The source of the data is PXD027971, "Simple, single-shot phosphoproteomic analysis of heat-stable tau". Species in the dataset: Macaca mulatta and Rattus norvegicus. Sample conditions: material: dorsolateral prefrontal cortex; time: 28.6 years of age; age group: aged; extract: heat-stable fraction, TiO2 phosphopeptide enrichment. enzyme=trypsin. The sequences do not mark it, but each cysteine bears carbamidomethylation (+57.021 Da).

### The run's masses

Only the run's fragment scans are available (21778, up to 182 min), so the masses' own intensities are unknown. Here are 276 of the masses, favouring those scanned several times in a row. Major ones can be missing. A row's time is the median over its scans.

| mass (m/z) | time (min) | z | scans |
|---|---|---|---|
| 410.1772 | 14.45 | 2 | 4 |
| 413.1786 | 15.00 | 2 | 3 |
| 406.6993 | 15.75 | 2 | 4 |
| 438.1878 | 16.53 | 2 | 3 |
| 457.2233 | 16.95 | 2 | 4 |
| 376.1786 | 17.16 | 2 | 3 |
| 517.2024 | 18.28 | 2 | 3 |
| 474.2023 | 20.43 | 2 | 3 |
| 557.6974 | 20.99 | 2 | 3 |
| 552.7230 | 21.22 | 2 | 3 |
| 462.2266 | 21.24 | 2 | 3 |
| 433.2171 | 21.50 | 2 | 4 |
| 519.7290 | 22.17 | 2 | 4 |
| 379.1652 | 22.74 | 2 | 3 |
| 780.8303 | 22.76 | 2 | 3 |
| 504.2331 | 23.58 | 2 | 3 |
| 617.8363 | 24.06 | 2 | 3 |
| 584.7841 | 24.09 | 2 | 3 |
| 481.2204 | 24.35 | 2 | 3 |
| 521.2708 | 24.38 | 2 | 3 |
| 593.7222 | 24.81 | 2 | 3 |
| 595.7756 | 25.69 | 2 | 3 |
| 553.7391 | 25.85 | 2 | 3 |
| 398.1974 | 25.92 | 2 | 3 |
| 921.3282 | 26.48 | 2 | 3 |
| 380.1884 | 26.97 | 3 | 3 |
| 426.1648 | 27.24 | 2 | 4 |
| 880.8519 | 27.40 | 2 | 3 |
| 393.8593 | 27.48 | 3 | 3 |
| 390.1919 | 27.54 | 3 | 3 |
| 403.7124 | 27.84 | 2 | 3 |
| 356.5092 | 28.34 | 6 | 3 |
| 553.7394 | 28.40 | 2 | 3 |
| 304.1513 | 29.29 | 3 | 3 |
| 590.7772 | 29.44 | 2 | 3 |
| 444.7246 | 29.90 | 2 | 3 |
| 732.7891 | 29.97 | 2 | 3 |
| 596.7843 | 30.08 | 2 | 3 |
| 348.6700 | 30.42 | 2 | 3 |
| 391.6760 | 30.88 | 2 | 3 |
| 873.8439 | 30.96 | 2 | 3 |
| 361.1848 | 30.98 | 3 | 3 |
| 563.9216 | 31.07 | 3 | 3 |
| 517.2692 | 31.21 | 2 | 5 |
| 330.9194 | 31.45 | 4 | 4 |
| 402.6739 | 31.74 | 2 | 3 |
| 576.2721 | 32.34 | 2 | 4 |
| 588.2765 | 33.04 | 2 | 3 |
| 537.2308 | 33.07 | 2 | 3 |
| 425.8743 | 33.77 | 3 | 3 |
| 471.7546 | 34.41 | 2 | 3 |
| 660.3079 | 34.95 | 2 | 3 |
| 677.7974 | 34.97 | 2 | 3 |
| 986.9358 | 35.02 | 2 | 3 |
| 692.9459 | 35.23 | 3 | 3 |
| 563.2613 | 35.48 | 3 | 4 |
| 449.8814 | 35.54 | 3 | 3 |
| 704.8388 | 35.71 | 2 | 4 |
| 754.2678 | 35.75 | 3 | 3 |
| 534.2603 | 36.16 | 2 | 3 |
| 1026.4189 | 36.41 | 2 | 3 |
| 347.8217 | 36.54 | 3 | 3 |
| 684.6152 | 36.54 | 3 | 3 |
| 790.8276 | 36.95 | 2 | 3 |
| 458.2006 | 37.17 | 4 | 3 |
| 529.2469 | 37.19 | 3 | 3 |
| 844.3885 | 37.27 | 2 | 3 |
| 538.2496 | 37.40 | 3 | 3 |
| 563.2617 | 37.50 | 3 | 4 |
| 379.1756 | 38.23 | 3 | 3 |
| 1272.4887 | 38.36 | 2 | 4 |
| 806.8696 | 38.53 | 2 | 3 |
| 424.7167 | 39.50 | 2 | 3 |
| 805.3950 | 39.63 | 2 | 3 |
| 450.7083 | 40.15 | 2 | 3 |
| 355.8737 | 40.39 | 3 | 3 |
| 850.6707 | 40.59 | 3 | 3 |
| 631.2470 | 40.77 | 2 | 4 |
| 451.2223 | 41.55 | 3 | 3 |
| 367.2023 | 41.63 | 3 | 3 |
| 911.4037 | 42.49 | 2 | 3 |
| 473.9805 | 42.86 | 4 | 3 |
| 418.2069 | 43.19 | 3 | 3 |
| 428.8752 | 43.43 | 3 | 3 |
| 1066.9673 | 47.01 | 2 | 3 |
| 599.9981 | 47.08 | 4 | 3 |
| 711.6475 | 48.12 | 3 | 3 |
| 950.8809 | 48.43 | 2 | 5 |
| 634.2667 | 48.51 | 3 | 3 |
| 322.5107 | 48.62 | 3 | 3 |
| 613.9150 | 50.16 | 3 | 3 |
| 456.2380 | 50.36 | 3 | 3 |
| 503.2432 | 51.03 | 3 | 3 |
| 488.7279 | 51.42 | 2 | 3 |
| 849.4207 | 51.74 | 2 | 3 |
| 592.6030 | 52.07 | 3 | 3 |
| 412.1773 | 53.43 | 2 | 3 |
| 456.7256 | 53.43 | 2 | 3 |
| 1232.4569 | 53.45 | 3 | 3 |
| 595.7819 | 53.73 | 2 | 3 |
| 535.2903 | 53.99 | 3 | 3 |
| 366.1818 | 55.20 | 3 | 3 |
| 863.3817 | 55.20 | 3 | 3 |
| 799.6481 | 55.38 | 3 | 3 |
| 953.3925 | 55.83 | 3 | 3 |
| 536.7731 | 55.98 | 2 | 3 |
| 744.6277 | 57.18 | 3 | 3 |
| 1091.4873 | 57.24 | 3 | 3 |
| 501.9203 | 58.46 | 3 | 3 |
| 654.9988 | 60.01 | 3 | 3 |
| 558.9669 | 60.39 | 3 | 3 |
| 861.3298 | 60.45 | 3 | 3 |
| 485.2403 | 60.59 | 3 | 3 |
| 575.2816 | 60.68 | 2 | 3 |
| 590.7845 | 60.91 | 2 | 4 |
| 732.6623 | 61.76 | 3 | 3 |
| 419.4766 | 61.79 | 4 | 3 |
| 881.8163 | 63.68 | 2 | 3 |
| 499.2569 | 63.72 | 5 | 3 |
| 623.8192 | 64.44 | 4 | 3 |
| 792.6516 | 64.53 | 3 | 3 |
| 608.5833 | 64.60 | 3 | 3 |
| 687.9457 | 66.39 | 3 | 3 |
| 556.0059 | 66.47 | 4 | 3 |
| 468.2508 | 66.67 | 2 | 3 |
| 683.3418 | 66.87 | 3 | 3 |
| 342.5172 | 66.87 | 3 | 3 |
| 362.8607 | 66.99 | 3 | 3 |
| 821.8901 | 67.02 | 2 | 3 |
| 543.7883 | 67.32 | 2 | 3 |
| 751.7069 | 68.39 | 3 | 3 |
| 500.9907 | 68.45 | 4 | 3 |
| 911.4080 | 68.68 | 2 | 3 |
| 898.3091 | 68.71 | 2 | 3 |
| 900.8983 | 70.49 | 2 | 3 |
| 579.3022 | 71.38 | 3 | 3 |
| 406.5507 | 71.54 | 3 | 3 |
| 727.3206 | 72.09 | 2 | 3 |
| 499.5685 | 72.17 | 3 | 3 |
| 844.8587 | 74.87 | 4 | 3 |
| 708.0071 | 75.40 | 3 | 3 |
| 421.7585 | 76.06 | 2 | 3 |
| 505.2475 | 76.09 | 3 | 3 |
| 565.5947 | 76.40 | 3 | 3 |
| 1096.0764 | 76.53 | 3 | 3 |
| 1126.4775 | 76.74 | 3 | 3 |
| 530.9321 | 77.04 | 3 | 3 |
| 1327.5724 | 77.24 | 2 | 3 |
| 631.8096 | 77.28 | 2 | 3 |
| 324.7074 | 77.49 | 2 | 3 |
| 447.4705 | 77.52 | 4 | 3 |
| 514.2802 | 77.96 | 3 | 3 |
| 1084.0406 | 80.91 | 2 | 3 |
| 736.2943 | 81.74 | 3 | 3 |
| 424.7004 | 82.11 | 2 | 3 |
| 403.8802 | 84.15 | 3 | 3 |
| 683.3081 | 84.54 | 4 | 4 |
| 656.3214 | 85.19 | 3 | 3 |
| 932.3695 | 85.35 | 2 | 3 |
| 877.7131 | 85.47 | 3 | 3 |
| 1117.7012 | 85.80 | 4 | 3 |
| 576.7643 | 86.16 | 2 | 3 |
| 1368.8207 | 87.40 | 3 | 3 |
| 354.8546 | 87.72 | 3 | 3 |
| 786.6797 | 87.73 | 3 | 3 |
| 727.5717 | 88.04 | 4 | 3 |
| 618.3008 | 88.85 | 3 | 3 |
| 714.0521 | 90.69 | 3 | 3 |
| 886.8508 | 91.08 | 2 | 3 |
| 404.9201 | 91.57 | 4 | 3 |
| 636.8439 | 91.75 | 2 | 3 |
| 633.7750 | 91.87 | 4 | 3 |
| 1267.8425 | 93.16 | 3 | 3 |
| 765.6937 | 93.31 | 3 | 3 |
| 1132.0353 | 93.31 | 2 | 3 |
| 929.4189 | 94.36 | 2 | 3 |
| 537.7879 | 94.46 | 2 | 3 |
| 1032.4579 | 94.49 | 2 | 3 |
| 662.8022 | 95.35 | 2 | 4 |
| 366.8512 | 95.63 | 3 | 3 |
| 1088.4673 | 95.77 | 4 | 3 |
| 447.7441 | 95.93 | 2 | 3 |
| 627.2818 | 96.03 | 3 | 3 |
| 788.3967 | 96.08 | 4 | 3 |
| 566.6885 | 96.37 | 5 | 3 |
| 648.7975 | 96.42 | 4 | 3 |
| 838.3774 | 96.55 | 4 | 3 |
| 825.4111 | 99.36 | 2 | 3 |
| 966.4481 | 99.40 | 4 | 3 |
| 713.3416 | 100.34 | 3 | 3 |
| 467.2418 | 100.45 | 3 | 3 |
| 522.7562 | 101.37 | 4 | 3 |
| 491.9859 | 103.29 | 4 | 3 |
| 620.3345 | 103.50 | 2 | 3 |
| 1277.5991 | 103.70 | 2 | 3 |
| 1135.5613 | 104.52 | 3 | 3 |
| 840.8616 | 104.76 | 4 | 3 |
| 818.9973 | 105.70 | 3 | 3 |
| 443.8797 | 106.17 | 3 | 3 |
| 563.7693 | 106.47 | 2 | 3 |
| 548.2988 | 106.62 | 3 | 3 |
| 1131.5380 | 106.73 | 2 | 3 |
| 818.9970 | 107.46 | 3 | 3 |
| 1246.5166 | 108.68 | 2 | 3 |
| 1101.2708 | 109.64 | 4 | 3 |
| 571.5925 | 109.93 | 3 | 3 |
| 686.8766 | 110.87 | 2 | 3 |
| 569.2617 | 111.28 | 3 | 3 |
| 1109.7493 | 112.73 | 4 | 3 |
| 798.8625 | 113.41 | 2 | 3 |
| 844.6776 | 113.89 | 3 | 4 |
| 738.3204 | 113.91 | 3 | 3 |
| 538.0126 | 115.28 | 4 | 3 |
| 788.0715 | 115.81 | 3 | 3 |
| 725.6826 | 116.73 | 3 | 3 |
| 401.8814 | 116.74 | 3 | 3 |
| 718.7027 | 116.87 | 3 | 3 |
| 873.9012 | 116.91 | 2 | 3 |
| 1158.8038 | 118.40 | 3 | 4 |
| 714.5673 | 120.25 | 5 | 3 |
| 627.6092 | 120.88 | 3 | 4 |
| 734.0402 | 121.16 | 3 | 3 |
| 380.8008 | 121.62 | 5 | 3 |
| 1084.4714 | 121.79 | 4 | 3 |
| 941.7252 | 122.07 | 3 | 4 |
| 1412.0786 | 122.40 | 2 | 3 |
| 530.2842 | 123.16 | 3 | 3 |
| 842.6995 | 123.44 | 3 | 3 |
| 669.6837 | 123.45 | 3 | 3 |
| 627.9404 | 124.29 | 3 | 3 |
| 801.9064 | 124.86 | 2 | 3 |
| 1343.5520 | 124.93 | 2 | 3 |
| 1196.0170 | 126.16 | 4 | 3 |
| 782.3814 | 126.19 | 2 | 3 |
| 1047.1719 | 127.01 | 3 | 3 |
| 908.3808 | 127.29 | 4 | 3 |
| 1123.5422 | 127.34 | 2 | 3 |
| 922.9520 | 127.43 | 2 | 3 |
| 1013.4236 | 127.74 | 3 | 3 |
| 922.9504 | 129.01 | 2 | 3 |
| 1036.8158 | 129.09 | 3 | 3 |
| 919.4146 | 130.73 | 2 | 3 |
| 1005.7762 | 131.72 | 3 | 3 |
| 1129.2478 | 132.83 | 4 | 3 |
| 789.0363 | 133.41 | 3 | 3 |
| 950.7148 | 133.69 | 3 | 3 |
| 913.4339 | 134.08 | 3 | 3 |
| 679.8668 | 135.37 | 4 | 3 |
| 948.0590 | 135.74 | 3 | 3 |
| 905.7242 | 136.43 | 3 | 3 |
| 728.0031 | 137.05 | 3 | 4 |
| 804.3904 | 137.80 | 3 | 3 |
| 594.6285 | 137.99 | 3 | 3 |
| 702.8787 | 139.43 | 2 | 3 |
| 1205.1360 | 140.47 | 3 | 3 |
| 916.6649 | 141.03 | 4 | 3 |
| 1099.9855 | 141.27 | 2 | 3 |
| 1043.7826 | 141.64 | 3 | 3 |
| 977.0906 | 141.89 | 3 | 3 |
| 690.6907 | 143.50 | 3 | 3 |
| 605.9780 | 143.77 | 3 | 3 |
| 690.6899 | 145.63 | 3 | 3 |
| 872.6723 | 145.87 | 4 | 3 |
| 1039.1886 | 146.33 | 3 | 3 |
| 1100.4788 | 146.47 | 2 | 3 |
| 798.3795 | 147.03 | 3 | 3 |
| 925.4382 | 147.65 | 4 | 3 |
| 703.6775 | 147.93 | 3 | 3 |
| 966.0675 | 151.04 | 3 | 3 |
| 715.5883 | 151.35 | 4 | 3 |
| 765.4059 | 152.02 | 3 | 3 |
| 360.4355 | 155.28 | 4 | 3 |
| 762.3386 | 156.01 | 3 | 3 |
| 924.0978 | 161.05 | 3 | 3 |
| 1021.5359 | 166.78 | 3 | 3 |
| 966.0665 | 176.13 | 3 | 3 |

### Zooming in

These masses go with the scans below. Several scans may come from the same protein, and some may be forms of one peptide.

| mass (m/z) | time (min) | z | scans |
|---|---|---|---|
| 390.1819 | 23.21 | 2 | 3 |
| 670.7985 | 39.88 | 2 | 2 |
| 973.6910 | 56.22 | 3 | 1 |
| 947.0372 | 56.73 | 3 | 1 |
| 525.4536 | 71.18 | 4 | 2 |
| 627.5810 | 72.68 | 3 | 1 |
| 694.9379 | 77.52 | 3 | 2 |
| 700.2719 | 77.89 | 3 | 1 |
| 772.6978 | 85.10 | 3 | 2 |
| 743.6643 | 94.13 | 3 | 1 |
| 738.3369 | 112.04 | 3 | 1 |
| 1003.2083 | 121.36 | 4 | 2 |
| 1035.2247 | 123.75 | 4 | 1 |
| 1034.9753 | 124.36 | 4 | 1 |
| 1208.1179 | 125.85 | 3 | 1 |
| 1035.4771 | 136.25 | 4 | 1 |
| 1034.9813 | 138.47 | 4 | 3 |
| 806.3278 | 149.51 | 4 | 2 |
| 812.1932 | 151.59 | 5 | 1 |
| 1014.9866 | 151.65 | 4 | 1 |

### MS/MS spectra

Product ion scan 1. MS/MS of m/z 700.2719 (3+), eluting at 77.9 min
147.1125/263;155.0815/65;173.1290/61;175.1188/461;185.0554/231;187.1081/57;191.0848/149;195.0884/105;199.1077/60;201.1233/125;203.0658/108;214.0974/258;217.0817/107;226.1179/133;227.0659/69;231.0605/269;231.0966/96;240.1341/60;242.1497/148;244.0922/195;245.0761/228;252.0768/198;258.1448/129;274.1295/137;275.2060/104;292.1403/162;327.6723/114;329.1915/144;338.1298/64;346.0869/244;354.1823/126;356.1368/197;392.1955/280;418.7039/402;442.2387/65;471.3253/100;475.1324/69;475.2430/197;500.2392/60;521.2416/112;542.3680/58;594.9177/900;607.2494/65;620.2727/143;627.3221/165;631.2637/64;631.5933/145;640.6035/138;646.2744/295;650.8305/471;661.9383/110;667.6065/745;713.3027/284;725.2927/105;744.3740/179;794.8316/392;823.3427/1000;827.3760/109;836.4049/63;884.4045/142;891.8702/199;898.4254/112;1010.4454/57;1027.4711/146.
Peptide matches:
1. M(ox)AHGYGEES(ph)EEERGHER - high
Peak labels: b2-CH4SO at 155.08; y1 at 175.12; a2 at 191.08; b3-CH4SO at 292.14; y5++ at 327.67; b3-H2O at 338.13; b3 at 356.14; y6++ at 392.20; y8++ at 521.24; y10-H3PO4++ at 620.27; p-H3PO4+++ at 667.61; y12-H3PO4++ at 713.30; y13-H3PO4++ at 794.83; y14-H3PO4++ at 823.34; y15-H3PO4++ at 891.87

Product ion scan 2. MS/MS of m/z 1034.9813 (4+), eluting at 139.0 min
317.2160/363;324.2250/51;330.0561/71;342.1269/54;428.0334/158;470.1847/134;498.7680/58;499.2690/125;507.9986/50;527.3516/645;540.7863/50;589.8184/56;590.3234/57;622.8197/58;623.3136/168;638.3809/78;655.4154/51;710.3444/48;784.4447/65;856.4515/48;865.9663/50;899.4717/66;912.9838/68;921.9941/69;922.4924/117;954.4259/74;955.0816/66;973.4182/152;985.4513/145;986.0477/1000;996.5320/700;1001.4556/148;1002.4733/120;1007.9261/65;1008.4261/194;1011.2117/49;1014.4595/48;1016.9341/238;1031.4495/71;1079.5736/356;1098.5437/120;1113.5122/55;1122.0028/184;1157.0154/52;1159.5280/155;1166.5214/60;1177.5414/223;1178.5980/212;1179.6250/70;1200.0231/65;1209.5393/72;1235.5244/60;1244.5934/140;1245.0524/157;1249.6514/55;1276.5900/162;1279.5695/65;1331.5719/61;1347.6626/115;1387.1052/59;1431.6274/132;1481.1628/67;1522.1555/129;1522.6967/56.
Peptide matches:
1. KHEEVSQFKEEGDASEDSPLSSASSQAVT(ph)PDEQPILGK - high
Peak labels: y3 at 317.22; int. PIL at 324.23; int. PDE at 342.13; int. PDEQ at 470.18; y9++ at 498.77; y5 at 527.35; y11-H3PO4++ at 589.82; y11-H3PO4++ iso1 at 590.32; b5 at 623.31; y6-NH3 at 638.38; y6 at 655.42; b6 at 710.34; y7 at 784.44; y8 at 899.47; b27+++ at 954.43; b17++ at 973.42; y9 at 996.53; b18-H2O++ at 1007.93; b18-NH3++ at 1008.43; b18++ at 1016.93; y10-H3PO4 at 1079.57; b20++ at 1122.00; b21-NH3++ at 1157.02; y10-H2O at 1159.53; y10 at 1177.54; b22-H2O++ at 1200.02; y23-H2O++ at 1209.54; b24-NH3++ at 1279.57; b25++ at 1331.57; y12 at 1347.66; b26-NH3++ at 1387.11

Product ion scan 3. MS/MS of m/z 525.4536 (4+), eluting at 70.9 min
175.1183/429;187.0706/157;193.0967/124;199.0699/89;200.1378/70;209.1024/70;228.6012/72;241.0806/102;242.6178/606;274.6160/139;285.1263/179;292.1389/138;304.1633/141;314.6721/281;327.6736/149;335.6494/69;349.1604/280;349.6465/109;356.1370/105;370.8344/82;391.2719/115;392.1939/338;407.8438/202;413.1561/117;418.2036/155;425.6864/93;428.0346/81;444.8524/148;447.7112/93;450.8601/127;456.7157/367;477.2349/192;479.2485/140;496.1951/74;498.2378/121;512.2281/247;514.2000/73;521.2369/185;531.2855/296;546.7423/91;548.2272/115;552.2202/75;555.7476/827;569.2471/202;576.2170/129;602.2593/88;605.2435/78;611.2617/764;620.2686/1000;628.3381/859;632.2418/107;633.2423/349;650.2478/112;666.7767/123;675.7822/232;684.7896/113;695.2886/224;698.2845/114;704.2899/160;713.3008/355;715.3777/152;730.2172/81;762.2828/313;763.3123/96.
Same neutral mass as scan 1, in a different charge state, but 7 min earlier. Shared peaks include scan 1's b3, y1, y5++, y6++ and y8++.
Peptide matches:
1. M(ox)AHGYGEES(ph)EEERGHER - very high
Peak labels: y1 at 175.12; int. GE at 187.07; int. AH at 209.10; b3-CH4SO at 292.14; y2 at 304.16; y5++ at 327.67; b4-CH4SO at 349.16; b3 at 356.14; y6++ at 392.19; b4 at 413.16; y7-H2O++ at 447.71; y7++ at 456.72; y4 at 498.24; y8-H2O++ at 512.23; y8++ at 521.24; a5 at 548.23; y9-H3PO4++ at 555.75; b6-CH4SO at 569.25; b5 at 576.22; a6 at 605.24; y10-H3PO4++ at 620.27; b6 at 633.24; y11-H3PO4++ at 684.79; b7-CH4SO at 698.28; y12-H3PO4++ at 713.30; b7 at 762.28

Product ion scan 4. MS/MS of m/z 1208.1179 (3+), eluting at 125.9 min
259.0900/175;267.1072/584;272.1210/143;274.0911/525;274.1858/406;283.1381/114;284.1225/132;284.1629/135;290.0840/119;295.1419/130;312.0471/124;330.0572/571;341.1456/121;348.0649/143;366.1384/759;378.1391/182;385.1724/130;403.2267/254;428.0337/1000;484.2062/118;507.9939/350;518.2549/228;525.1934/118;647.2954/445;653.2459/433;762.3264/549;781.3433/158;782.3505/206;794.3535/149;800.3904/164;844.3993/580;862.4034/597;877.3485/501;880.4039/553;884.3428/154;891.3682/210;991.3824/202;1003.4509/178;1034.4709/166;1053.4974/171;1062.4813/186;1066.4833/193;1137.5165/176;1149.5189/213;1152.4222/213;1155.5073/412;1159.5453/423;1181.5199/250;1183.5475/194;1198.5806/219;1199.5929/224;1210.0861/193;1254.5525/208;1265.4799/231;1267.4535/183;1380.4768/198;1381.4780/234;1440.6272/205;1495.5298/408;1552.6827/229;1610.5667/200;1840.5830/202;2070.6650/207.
Peptide matches:
1. HEEEQKVWDEEINDDDDDDNCNDDEDEVR at M+1 - moderate
2. HEEEQKVWDEEIN(deam)DDDDDDNCNDDEDEVR - very low
Peak labels, assuming the first: int. EE at 259.09; b2 at 267.11; y2 at 274.19; b3-H2O at 378.14; y3 at 403.23; y4 at 518.25; b4 at 525.19; y5 at 647.30; b5 at 653.25; y6 at 762.33; b6 at 781.34; b6 iso1 at 782.35; b7-H2O at 862.40; y7 at 877.35; b7 at 880.40; b14++ at 891.37; y8 at 991.38; b8 at 1066.48; b9 at 1181.52; y10 at 1265.48; y11 at 1380.48; y11 iso1 at 1381.48; y12 at 1495.53; b12 at 1552.68; y13 at 1610.57; y15 at 1840.58

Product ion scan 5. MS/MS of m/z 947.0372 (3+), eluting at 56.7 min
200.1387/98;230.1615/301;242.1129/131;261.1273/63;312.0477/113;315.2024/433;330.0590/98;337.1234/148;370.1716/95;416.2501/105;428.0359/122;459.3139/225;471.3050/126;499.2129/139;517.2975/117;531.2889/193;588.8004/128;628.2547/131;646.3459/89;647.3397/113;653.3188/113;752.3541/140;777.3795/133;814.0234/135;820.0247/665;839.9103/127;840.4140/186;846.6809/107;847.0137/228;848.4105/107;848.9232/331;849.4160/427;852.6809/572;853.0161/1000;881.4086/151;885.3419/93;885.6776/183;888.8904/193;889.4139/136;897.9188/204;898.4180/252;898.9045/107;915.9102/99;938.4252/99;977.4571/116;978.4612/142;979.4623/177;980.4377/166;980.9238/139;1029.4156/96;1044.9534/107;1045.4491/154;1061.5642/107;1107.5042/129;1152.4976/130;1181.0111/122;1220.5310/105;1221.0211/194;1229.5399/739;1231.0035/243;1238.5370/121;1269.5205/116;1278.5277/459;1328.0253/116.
Peptide matches:
1. GQPGSQEES(ph)EES(ph)EEDATSEVDKRR - high
Peak labels: y3++ at 230.16; y3 at 459.31; y9++ at 531.29; y10++ at 588.80; y11++ at 653.32; y13-H3PO4++ at 752.35; y15-H3PO4++ at 881.41; y22+++ at 885.34; y22+++ iso1 at 885.68; y17-H3PO4++ at 1029.42; y9 at 1061.56; y22-H3PO4++ at 1278.53

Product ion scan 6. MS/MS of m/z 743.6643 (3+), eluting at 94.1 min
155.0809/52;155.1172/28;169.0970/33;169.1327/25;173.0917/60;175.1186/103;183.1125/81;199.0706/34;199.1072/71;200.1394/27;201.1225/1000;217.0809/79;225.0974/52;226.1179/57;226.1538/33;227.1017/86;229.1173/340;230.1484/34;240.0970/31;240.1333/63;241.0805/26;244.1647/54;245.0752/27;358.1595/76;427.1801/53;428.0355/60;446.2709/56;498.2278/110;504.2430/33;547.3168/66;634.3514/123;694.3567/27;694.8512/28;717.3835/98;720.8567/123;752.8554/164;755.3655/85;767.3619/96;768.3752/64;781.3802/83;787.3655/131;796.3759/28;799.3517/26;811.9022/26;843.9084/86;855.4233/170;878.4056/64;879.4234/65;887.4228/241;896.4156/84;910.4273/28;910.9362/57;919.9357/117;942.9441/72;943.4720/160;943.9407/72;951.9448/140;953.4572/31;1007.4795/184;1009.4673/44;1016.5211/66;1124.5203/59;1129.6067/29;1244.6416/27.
Peptide matches:
1. DLESLS(ph)PREDPEM(ox)STALSR - very high
Peak labels: int. TA-H2O at 155.08; int. TA at 173.09; y1 at 175.12; int. ES-H2O at 199.07; int. PE-CO at 199.11; a2 at 201.12; int. ES at 217.08; int. PE at 227.10; b2 at 229.12; int. ED at 245.08; b3 at 358.16; b4-H2O at 427.18; y4 at 446.27; int. PRED at 498.23; y9++ at 504.24; y5 at 547.32; y6 at 634.35; y7-CH4SO at 717.38; y13-CH4SO++ at 720.86; y13++ at 752.86; y7 at 781.38; y14-H3PO4++ at 787.37; y15-H3PO4++ at 843.91; y16-H3PO4++ at 887.42; y8 at 910.43; y17-H3PO4++ at 951.94; y9 at 1007.48; b10-H3PO4 at 1124.52

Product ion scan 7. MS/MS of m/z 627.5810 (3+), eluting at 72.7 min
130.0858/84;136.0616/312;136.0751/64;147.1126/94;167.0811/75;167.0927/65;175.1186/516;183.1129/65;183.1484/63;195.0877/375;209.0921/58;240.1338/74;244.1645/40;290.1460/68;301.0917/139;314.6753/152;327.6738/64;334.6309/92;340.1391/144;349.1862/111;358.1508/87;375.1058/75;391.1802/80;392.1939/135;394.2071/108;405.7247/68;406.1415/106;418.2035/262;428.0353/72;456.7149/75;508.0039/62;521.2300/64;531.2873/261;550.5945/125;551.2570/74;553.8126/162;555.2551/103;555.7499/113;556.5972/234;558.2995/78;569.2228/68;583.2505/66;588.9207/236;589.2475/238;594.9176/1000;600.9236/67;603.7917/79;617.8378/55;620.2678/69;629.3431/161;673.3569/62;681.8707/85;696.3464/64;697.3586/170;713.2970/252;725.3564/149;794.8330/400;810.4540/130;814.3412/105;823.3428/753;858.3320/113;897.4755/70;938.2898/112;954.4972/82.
Relative to scan 3, this peptide measures about 218.06 Da lighter. Shared peaks include scan 3's y1, y5++, y6++, y7++ and y8++. Shifted by that mass: that scan's b4 to 195.09 (b2 here), b5 to 358.15 (b3 here).
Peptide matches:
1. HGYGEES(ph)EEERGHER - very high
Peak labels: immonium Y at 136.08; a2 at 167.09; y1 at 175.12; b2 at 195.09; y5++ at 327.67; b3-H2O at 340.14; b3 at 358.15; y6++ at 392.19; y7++ at 456.71; y8++ at 521.23; y9-H3PO4++ at 555.75; p-H3PO4+++ at 594.92; y10-H3PO4++ at 620.27; y12-H3PO4++ at 713.30; y13-H3PO4++ at 794.83; y14-H3PO4++ at 823.34

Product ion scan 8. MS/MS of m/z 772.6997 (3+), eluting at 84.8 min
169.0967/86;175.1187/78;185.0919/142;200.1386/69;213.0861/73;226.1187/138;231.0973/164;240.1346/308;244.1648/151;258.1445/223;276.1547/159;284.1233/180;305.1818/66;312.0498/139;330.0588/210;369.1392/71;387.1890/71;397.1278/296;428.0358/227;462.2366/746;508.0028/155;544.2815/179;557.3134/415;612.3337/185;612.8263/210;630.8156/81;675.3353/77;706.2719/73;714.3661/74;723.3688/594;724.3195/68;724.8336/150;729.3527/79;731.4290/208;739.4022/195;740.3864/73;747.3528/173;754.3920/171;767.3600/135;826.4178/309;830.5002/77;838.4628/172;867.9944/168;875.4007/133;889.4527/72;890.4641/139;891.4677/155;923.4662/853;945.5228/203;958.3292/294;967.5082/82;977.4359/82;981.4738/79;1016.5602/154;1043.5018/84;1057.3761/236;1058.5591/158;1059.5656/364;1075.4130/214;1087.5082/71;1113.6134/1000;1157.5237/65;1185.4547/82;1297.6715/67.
Peptide matches:
1. ETGTEHS(ph)PGVQPADVKEVVEK - moderate
2. ETGT(ph)EHSPGVQPADVKEVVEK - very low
Peak labels, assuming the first: b2-H2O at 213.09; b2 at 231.10; y2-H2O at 258.14; y2 at 276.15; int. PAD at 284.12; y10++ at 557.31; y11-H2O++ at 612.33; y11-NH3++ at 612.83; y6 at 731.43; y14-NH3++ at 739.40; y7 at 830.50; y8 at 945.52; b9-H2O at 958.33; b10-H3PO4 at 977.44; y9 at 1016.56; y19++ at 1043.50; b10 at 1075.41; y10 at 1113.61; b11-H2O at 1185.45

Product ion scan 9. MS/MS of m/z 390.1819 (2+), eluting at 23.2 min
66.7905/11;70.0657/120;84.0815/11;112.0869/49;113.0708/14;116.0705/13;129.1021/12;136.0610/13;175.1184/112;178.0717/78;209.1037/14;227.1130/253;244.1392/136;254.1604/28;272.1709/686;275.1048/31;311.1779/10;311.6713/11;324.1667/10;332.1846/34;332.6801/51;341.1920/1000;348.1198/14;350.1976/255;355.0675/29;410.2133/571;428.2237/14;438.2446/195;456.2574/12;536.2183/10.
Peptide matches:
1. SRSCGGR - high
Peak labels: immonium R-NH3 at 112.09; y1 at 175.12; b2-NH3 at 227.11; b2 at 244.14; y5 at 536.22

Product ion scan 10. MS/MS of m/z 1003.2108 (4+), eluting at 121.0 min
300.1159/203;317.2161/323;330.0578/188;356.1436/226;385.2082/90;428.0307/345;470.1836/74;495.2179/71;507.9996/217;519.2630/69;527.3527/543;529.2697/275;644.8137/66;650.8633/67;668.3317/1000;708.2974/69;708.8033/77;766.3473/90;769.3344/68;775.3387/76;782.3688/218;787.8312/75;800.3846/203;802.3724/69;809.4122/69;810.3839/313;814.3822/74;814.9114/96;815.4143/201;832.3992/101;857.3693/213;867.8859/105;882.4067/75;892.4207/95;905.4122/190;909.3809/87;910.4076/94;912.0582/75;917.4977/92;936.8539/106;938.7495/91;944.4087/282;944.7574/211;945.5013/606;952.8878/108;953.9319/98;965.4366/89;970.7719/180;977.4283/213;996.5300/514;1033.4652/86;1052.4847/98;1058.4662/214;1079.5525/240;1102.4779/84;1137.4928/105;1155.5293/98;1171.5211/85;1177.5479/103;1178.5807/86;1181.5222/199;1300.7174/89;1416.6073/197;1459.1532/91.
Peptide matches:
1. HEEVSQFKEEGDASEDSPLSSASSQAVT(ph)PDEQPILGK at M+1 - high
Peak labels: int. DSP at 300.12; y3 at 317.22; int. SPLS at 385.21; int. PDEQ at 470.18; b4 at 495.22; y5 at 527.35; b12++ at 708.30; b12++ iso1 at 708.80; b7 at 857.37; b16++ at 909.38; b27+++ at 944.76; b17++ at 952.89; y9 at 996.53; y10-H3PO4 at 1079.55; b22-H2O++ at 1171.52; y10 at 1177.55; b27++ at 1416.61

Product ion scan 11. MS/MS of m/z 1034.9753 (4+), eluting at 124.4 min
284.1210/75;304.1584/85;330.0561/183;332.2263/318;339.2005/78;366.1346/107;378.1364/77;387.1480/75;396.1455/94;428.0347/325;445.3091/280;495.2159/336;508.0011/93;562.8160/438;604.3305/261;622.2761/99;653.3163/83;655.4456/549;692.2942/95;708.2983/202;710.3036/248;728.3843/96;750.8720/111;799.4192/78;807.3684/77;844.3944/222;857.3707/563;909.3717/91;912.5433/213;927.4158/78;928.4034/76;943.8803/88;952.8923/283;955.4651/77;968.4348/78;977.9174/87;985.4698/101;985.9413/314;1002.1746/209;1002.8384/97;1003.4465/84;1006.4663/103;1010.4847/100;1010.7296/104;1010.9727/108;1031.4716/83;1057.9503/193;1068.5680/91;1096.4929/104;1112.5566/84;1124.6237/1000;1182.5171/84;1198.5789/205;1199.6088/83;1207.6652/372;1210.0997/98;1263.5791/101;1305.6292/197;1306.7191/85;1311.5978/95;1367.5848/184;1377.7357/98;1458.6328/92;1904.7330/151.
Peptide matches:
1. HEEVSQFKEEGDASEDSPLSSASSQAVT(ph)PDEQPILGKK - high
Peak labels: y3 at 332.23; int. QPI at 339.20; b3-H2O at 378.14; b3 at 396.15; y4 at 445.31; b4 at 495.22; y10++ at 562.82; y11-H3PO4++ at 604.33; b10++ at 622.28; y11++ at 653.32; y6 at 655.45; b6-H2O at 692.29; b12++ at 708.30; b6 at 710.30; b7 at 857.37; b16++ at 909.37; y8 at 912.54; b17-H2O++ at 943.88; b17++ at 952.89; b8-NH3 at 968.43; b8 at 985.47; p-H3PO4++++ at 1010.48; p-H3PO4++++ iso1 at 1010.73; p-H3PO4++++ iso2 at 1010.97; b19++ at 1057.95; b9-H2O at 1096.49; y10 at 1124.62; y11-H3PO4 at 1207.67; y11 at 1305.63; y12-H3PO4 at 1306.72; b17 at 1904.73

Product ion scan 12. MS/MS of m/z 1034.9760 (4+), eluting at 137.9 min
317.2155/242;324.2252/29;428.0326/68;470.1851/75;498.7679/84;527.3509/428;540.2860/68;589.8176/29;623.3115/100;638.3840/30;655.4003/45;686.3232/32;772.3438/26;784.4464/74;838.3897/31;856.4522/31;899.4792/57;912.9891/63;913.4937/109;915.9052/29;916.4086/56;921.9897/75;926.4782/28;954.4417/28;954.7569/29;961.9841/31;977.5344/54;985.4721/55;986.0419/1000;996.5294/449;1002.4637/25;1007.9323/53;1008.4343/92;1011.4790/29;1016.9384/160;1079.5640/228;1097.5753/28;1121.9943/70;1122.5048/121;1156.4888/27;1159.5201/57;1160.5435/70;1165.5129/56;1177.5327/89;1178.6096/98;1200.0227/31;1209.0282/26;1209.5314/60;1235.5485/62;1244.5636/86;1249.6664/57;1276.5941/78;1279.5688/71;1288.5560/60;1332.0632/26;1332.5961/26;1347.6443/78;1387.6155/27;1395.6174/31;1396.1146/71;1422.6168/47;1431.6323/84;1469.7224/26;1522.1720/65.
Same precursor as scan 2. The peaks in common include that scan's y5, y6, y7, y8, y9, y9++, y10 and y12.
Peptide matches:
1. KHEEVSQFKEEGDASEDSPLSSASSQAVT(ph)PDEQPILGK - very high
Peak labels: y3 at 317.22; int. PIL at 324.23; int. PDEQ at 470.19; y9++ at 498.77; y5 at 527.35; y10-H3PO4++ at 540.29; y11-H3PO4++ at 589.82; b5 at 623.31; y6-NH3 at 638.38; y6 at 655.40; b11++ at 686.32; b13++ at 772.34; y7 at 784.45; b7 at 838.39; y8 at 899.48; b16++ at 915.91; b16++ iso1 at 916.41; b27+++ at 954.44; b8 at 985.47; y9 at 996.53; b18-H2O++ at 1007.93; b18-NH3++ at 1008.43; b18++ at 1016.94; y10-H3PO4 at 1079.56; b20++ at 1121.99; b20++ iso1 at 1122.50; b21-H2O++ at 1156.49; y10-H2O at 1159.52; y10-NH3 at 1160.54; b21++ at 1165.51; y10 at 1177.53; y11-H3PO4 at 1178.61; b22-H2O++ at 1200.02; b22++ at 1209.03; y23-H2O++ at 1209.53; b23-H2O++ at 1235.55; b23++ at 1244.56; y12-H3PO4 at 1249.67; y11 at 1276.59; b24-NH3++ at 1279.57; y25-H2O++ at 1288.56; y12 at 1347.64; b26++ at 1395.62; b26++ iso1 at 1396.11; b27-NH3++ at 1422.62; b29-H3PO4++ at 1522.17

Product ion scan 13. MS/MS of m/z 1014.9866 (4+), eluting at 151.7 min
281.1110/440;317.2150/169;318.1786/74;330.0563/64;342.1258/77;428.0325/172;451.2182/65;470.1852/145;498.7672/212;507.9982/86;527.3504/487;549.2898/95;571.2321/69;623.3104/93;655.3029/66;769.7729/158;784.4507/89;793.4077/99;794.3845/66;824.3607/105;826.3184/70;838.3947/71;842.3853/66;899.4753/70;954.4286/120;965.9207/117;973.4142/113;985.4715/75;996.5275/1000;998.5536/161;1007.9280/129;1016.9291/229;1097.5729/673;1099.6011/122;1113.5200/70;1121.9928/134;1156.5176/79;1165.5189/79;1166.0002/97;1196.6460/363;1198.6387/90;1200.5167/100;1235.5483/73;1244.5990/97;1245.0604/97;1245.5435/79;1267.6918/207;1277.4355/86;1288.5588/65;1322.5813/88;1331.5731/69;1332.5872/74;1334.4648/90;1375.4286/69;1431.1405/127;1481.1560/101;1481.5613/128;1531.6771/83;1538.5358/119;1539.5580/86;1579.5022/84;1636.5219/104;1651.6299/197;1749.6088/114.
Compared with scan 12, this peptide measures about 79.96 Da lighter. Shared peaks include that scan's b21++, b27+++, y3, y5, y7, y8, y9 and y9++. Moved by the same mass: scan 12's y10 to 1097.57, y11 to 1196.65, y12 to 1267.69.
Peptide matches:
1. KHEEVSQFKEEGDASEDSPLSSASSQAVTPDEQPILGK - high
Peak labels: y3 at 317.22; int. PDE at 342.13; int. PDEQ at 470.19; y9++ at 498.77; y5 at 527.35; y10++ at 549.29; b5 at 623.31; y7 at 784.45; b7 at 838.39; b15-H2O++ at 842.39; y8 at 899.48; b27+++ at 954.43; b17++ at 973.41; b8 at 985.47; y9 at 996.53; b18-H2O++ at 1007.93; b18++ at 1016.93; y10 at 1097.57; b20++ at 1121.99; b21-H2O++ at 1156.52; b21++ at 1165.52; y11 at 1196.65; b22-NH3++ at 1200.52; b23-H2O++ at 1235.55; y12 at 1267.69; b25-H2O++ at 1322.58; b25++ at 1331.57; b27++ at 1431.14

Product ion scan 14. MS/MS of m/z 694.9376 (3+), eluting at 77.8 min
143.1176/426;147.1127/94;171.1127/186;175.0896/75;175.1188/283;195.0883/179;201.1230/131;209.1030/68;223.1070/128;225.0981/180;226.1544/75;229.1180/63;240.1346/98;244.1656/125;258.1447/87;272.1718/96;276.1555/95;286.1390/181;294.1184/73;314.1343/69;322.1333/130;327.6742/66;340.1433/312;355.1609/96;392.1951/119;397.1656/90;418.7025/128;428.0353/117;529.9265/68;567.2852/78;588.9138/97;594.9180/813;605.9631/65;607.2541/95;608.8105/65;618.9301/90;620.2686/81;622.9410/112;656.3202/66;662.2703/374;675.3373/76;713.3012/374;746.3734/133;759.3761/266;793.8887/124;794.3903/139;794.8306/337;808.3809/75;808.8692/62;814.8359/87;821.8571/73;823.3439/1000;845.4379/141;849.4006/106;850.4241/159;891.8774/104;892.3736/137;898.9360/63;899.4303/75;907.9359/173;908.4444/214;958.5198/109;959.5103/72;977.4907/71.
Compared with scan 3, the neutral mass is about 15.99 Da lighter. Shared peaks include that scan's y1, y5++ and y6++. Shifted by that mass: scan 3's b3 to 340.14, b4 to 397.17.
Peptide matches:
1. MAHGYGEES(ph)EEERGHER - very high
Peak labels: a2 at 175.09; y1 at 175.12; b3-H2O at 322.13; y5++ at 327.67; b3 at 340.14; y6++ at 392.20; b4 at 397.17; y10-H3PO4++ at 620.27; p-H3PO4+++ at 662.27; y12-H3PO4++ at 713.30; y13-H3PO4++ at 794.83; y14-H3PO4++ at 823.34; y15-H3PO4++ at 891.88; y15-H3PO4++ iso1 at 892.37

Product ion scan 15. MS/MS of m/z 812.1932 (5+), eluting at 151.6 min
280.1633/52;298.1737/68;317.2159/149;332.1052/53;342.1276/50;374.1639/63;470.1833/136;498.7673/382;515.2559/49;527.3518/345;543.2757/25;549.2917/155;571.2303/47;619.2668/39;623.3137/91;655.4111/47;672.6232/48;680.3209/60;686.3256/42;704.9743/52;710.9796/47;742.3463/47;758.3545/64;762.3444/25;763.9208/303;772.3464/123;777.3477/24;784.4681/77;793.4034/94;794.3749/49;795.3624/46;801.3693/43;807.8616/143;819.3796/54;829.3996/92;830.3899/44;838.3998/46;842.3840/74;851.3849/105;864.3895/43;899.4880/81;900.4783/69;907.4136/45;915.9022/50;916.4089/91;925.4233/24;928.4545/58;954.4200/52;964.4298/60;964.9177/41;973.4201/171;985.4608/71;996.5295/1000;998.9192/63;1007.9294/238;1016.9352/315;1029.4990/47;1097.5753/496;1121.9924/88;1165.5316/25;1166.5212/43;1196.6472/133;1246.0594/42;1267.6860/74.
The same neutral mass as scan 13, at another charge and at about the same time. Recurring here: scan 13's y5, y8, y9, y9++, y10, y10++, y11 and y12.
Peptide matches:
1. KHEEVSQFKEEGDASEDSPLSSASSQAVTPDEQPILGK - very high
Peak labels: int. SPL-H2O at 280.16; int. SPL at 298.17; y3 at 317.22; int. SED at 332.11; int. PDE at 342.13; int. ASSQ at 374.16; int. PDEQ at 470.18; y9++ at 498.77; y5 at 527.35; int. PLSSAS at 543.28; y10++ at 549.29; b5 at 623.31; y6 at 655.41; int. PDEQPI at 680.32; b11++ at 686.33; b13++ at 772.35; b21+++ at 777.35; b14++ at 807.86; b7 at 838.40; b15-H2O++ at 842.38; b15++ at 851.38; y8 at 899.49; b16++ at 915.90; b16++ iso1 at 916.41; b27+++ at 954.42; b17-NH3++ at 964.92; b17++ at 973.42; b8 at 985.46; y9 at 996.53; b18-H2O++ at 1007.93; b18++ at 1016.94; y10 at 1097.58; b20++ at 1121.99; b21++ at 1165.53; y11 at 1196.65; y12 at 1267.69

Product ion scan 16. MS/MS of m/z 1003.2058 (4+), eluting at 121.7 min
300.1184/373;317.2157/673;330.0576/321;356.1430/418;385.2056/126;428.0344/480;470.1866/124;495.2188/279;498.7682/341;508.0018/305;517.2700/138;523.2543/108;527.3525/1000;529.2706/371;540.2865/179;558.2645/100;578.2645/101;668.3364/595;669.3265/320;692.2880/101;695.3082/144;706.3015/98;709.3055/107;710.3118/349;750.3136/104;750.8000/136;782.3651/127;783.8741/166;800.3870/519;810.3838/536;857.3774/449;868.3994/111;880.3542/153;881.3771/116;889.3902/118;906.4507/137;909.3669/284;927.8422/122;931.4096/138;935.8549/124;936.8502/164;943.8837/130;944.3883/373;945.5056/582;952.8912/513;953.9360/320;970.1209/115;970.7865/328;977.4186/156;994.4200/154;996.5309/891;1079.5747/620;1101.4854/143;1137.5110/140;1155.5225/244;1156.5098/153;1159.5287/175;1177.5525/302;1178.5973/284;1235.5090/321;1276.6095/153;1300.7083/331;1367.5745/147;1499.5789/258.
Peptide matches:
1. HEEVSQFKEEGDASEDSPLSSASSQAVT(ph)PDEQPILGK at M+1 - moderate
2. HEEVSQFKEEGDASEDSPLSSASSQ(deam)AVT(ph)PDEQPILGK - very low
Peak labels, assuming the first: int. DSP at 300.12; y3 at 317.22; int. SPLS at 385.21; int. PDEQ at 470.19; b4 at 495.22; y9++ at 498.77; y5 at 527.35; y10-H3PO4++ at 540.29; b6-H2O at 692.29; b6 at 710.31; b7 at 857.38; b16++ at 909.37; b17-H2O++ at 943.88; b17-NH3++ at 944.39; b17++ at 952.89; y9 at 996.53; y10-H3PO4 at 1079.57; b20++ at 1101.49; y10-H2O at 1159.53; y10 at 1177.55; y11 at 1276.61

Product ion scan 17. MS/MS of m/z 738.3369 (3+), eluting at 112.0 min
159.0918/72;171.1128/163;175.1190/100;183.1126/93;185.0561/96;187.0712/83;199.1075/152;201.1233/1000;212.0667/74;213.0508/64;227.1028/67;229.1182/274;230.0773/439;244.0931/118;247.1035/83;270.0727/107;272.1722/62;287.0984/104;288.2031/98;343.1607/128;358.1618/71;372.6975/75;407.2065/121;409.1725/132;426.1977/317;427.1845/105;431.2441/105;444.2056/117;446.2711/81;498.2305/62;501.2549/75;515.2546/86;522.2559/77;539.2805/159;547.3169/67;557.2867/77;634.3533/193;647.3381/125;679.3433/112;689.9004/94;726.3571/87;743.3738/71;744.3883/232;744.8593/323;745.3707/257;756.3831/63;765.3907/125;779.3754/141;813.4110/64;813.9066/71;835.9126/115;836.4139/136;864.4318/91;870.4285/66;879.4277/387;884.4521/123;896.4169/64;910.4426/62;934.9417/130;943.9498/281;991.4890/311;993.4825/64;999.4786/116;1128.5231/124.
Relative to scan 6, the neutral mass is about 15.98 Da lighter. The peaks in common include that scan's b2, b3, y1, y4, y5 and y6. Moved by the same mass, divided by the ion's charge: scan 6's y7 to 765.39, y9 to 991.49, y13++ to 744.86.
Peptide matches:
1. DLESLS(ph)PREDPEMSTALSR - high
Peak labels: y1 at 175.12; a2 at 201.12; b2 at 229.12; b3 at 358.16; b4-H2O at 427.18; y4 at 446.27; int. PRED at 498.23; y5 at 547.32; y6 at 634.35; y13++ at 744.86; y7 at 765.39; y14-H3PO4++ at 779.38; y15-H3PO4++ at 835.91; y15-H3PO4++ iso1 at 836.41; y16-H3PO4++ at 879.43; y17-H3PO4++ at 943.95; y9 at 991.49

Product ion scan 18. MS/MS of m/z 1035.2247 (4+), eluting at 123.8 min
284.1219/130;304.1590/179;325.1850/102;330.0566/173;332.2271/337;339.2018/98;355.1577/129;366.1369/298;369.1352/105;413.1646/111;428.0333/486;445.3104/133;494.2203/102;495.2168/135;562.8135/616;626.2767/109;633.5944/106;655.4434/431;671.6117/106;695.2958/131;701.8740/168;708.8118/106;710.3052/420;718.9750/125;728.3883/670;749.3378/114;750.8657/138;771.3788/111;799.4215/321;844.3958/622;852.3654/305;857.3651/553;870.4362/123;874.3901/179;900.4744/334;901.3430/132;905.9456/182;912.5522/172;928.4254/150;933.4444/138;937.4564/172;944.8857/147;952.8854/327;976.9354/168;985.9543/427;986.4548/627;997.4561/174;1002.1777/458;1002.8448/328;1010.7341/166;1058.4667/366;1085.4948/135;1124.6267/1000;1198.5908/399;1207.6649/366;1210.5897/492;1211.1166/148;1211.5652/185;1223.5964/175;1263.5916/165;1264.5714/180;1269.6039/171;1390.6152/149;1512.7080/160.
Peptide matches:
1. HEEVSQFKEEGDASEDSPLSSASSQAVT(ph)PDEQPILGKK at M+1 - low
2. HEEVSQFKEEGDASEDSPLS(ph)SASSQAVTPDEQPILGKK at M+1 - very low
3. HEEVSQFKEEGDASEDSPLSS(ph)ASSQAVTPDEQPILGKK at M+1 - very low
4. HEEVSQFKEEGDASEDSPLSSAS(ph)SQAVTPDEQPILGKK at M+1 - very low
Peak labels, assuming the first: y3 at 332.23; int. QPI at 339.20; int. EQP at 355.16; y4 at 445.31; b4 at 495.22; y10++ at 562.81; y6 at 655.44; b6 at 710.31; b7 at 857.37; y8 at 912.55; b17++ at 952.89; y10 at 1124.63; y11-H3PO4 at 1207.66

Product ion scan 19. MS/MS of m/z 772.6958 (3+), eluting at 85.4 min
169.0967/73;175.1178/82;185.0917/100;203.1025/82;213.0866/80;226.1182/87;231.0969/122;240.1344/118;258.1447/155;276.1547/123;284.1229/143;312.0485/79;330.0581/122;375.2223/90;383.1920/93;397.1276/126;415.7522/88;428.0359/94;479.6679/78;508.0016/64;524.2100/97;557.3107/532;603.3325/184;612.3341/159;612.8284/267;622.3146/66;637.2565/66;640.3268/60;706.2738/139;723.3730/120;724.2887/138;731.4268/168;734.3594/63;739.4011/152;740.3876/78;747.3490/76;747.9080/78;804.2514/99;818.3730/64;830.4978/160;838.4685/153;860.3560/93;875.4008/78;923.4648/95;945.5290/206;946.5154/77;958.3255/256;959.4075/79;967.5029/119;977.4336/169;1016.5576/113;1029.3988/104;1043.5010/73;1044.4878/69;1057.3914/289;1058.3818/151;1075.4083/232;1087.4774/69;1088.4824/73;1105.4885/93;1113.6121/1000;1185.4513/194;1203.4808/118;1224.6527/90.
Peptide matches:
1. ETGTEHS(ph)PGVQPADVKEVVEK - moderate
2. ETGT(ph)EHSPGVQPADVKEVVEK - very low
Peak labels, assuming the first: int. PA at 169.10; a2 at 203.10; b2-H2O at 213.09; int. QP at 226.12; b2 at 231.10; y2-H2O at 258.14; y2 at 276.15; int. PAD at 284.12; y3 at 375.22; int. PADV at 383.19; y7++ at 415.75; b9-H2O++ at 479.67; y10++ at 557.31; y5 at 603.33; y11-H2O++ at 612.33; y11-NH3++ at 612.83; b6-H2O at 637.26; int. PADVKE at 640.33; b7-H3PO4 at 724.29; y6 at 731.43; y14-NH3++ at 739.40; y14++ at 747.91; b7-H2O at 804.25; y7 at 830.50; y8 at 945.53; b9-H2O at 958.33; b10-H3PO4 at 977.43; y9 at 1016.56; y19++ at 1043.50; b10-H2O at 1057.39; b10 at 1075.41; b11-H3PO4 at 1105.49; y10 at 1113.61; b11-H2O at 1185.45; y11-NH3 at 1224.65

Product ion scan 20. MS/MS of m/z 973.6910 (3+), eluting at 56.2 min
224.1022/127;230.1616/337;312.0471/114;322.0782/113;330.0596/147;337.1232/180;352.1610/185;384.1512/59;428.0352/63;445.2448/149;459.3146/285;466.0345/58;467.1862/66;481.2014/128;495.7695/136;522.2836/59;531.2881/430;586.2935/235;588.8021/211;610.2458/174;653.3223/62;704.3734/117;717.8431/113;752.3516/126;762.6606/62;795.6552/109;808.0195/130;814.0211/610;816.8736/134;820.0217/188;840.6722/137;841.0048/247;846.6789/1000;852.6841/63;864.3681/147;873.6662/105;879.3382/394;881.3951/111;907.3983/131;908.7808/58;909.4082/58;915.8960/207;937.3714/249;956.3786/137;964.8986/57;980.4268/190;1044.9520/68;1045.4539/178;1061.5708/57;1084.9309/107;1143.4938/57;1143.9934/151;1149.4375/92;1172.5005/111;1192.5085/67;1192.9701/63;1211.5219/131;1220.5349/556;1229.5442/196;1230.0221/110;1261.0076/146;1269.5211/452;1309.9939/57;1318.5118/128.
Compared with scan 5, the neutral mass is about 79.96 Da heavier. The peaks in common include scan 5's y3, y3++, y9, y9++, y10++ and y11++.
Peptide matches:
1. GQPGS(ph)QEES(ph)EES(ph)EEDATSEVDKRR - high
Peak labels: y3++ at 230.16; int. PGS(ph) at 322.08; y7++ at 445.24; y3 at 459.31; y8++ at 495.77; y9-H2O++ at 522.28; y9++ at 531.29; y10++ at 588.80; y11++ at 653.32; y12++ at 717.84; y13-H3PO4++ at 752.35; y14-H3PO4++ at 816.87; y15-H3PO4++ at 881.40; y16-H3PO4++ at 964.90; y9 at 1061.57; y22-H3PO4++ at 1318.51

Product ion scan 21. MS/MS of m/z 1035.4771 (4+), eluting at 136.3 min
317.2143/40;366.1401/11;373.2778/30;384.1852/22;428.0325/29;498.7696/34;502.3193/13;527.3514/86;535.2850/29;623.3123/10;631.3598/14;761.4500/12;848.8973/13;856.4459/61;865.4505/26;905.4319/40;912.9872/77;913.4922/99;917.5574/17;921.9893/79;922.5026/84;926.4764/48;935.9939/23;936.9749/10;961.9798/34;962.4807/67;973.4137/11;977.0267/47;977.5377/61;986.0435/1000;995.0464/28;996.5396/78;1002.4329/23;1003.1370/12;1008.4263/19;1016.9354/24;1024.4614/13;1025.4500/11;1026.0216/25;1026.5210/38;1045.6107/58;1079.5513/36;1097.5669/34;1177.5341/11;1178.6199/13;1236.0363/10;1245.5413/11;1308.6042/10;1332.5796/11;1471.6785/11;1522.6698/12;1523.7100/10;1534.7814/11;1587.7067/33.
Peptide matches:
1. KHEEVSQFKEEGDASEDSPLSSASSQAVT(ph)PDEQPILGK at M+2 - very low
2. KHEEVSQFKEEGDASEDSPLSSASS(ph)QAVTPDEQPILGK at M+2 - very low
3. KHEEVSQFKEEGDASEDS(ph)PLSSASSQAVTPDEQPILGK at M+2 - very low
4. KHEEVSQFKEEGDASEDSPLSSAS(ph)SQAVTPDEQPILGK at M+2 - very low
Peak labels, assuming the first: y3 at 317.21; y9++ at 498.77; y5 at 527.35; b5 at 623.31; b17++ at 973.41; y9 at 996.54; b18-NH3++ at 1008.43; b18++ at 1016.94; y10-H3PO4 at 1079.55; y10 at 1177.53; y11-H3PO4 at 1178.62; b23-NH3++ at 1236.04; b28-H2O++ at 1471.68

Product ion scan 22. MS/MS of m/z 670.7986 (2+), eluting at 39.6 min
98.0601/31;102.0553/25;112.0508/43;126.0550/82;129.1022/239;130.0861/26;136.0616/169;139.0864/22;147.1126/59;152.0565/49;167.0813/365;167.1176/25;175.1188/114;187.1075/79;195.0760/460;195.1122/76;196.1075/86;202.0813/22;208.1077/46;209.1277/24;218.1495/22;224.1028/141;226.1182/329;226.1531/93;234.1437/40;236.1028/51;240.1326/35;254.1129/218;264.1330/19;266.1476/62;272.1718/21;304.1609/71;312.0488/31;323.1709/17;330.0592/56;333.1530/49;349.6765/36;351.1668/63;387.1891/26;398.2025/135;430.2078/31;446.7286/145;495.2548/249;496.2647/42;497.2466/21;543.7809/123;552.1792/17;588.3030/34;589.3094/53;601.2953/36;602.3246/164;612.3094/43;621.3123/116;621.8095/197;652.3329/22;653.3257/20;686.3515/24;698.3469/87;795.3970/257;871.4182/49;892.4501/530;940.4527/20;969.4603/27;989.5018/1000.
Peptide matches:
1. SS(ph)PPPPPPAEER - moderate
2. S(ph)SPPPPPPAEER - very low
Peak labels, assuming the first: immonium E at 102.06; int. PP-CO at 167.12; y1 at 175.12; int. PP at 195.11; b3-H3PO4 at 254.11; int. PPA at 266.15; y2 at 304.16; y6++ at 349.68; b4-H3PO4 at 351.17; y7++ at 398.20; y8++ at 446.73; y9++ at 495.25; y10++ at 543.78; y5 at 601.30; p-H3PO4++ at 621.81; y6 at 698.35; y7 at 795.40; y8 at 892.45; y9 at 989.50

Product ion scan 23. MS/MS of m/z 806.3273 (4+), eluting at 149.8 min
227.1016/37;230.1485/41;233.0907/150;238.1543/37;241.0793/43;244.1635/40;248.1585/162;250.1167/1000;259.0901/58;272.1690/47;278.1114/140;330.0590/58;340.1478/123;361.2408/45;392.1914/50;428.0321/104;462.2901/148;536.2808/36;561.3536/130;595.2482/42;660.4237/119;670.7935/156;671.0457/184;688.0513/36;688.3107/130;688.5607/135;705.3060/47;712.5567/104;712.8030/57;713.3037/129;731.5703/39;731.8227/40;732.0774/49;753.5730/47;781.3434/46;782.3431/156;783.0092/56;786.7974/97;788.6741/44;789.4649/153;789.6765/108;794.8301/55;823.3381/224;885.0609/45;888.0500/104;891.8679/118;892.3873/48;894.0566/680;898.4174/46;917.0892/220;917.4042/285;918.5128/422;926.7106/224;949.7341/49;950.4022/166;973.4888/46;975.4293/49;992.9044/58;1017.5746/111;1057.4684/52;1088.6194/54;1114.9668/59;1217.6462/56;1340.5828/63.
Peptide matches:
1. NYPS(ph)LELDKMAHGYGEES(ph)EEERGHER - high
Peak labels: a2 at 250.12; b2 at 278.11; y6++ at 392.19; y12-H3PO4++ at 713.30; y13-H3PO4++ at 794.83; y14-H3PO4++ at 823.34; y15-H3PO4++ at 891.87; y17-H3PO4++ at 992.90

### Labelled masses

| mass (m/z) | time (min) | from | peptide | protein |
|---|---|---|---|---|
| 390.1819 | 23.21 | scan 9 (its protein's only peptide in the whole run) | SRSCGGR | Cfp (rests on one peptide) |
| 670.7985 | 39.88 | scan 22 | SS(ph)PPPPPPAEER (site uncertain) | CIC |
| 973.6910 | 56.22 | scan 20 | GQPGS(ph)QEES(ph)EES(ph)EEDATSEVDKRR | CHGB |
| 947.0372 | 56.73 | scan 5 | GQPGSQEES(ph)EES(ph)EEDATSEVDKRR | CHGB |
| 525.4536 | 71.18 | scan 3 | M(ox)AHGYGEES(ph)EEERGHER | CHGB |
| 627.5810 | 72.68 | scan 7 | HGYGEES(ph)EEERGHER | CHGB |
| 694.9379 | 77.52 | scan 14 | MAHGYGEES(ph)EEERGHER | CHGB |
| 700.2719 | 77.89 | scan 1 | M(ox)AHGYGEES(ph)EEERGHER | CHGB |
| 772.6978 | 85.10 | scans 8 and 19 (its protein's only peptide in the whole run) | ETGTEHS(ph)PGVQPADVKEVVEK (site uncertain) | Mth938 domain-containing protein (A0A8J8YAY0) (rests on one peptide) |
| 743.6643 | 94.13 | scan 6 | DLESLS(ph)PREDPEM(ox)STALSR | Protein FAM131B (G7MN60) |
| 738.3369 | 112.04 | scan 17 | DLESLS(ph)PREDPEMSTALSR | Protein FAM131B (G7MN60) |
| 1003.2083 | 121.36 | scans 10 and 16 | HEEVSQFKEEGDASEDSPLSSASSQAVT(ph)PDEQPILGK at M+1 | ERMN |
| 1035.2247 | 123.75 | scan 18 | HEEVSQFKEEGDASEDSPLSSASSQAVT(ph)PDEQPILGKK at M+1 (only a guess) | ERMN, if the peptide is right |
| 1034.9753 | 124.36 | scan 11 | HEEVSQFKEEGDASEDSPLSSASSQAVT(ph)PDEQPILGKK | ERMN |
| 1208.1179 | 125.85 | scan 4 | HEEEQKVWDEEINDDDDDDNCNDDEDEVR at M+1 (uncertain) | ERMN |
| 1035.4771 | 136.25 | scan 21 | KHEEVSQFKEEGDASEDSPLSSASSQAVT(ph)PDEQPILGK at M+2 (only a guess) | ERMN, if the peptide is right |
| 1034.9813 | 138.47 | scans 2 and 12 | KHEEVSQFKEEGDASEDSPLSSASSQAVT(ph)PDEQPILGK | ERMN |
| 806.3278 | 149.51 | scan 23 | NYPS(ph)LELDKMAHGYGEES(ph)EEERGHER | CHGB |
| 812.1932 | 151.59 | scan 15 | KHEEVSQFKEEGDASEDSPLSSASSQAVTPDEQPILGK | ERMN |
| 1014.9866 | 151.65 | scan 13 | KHEEVSQFKEEGDASEDSPLSSASSQAVTPDEQPILGK | ERMN |

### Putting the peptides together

- Scans 1, 3, 5, 7, 14, 20 and 23: 4 peptides of Secretogranin-1 (CHGB, A0A5F8A667). These scans cover residues 308-331 and 441-466 of its 730 residues.
- Scans 2, 4, 10, 11, 12, 13, 15 and 16: 4 peptides of Ermin (ERMN, A0A1D5Q5I2). These scans cover residues 210-238 and 245-283 of its 320 residues. Scans 18 and 21 may belong here too.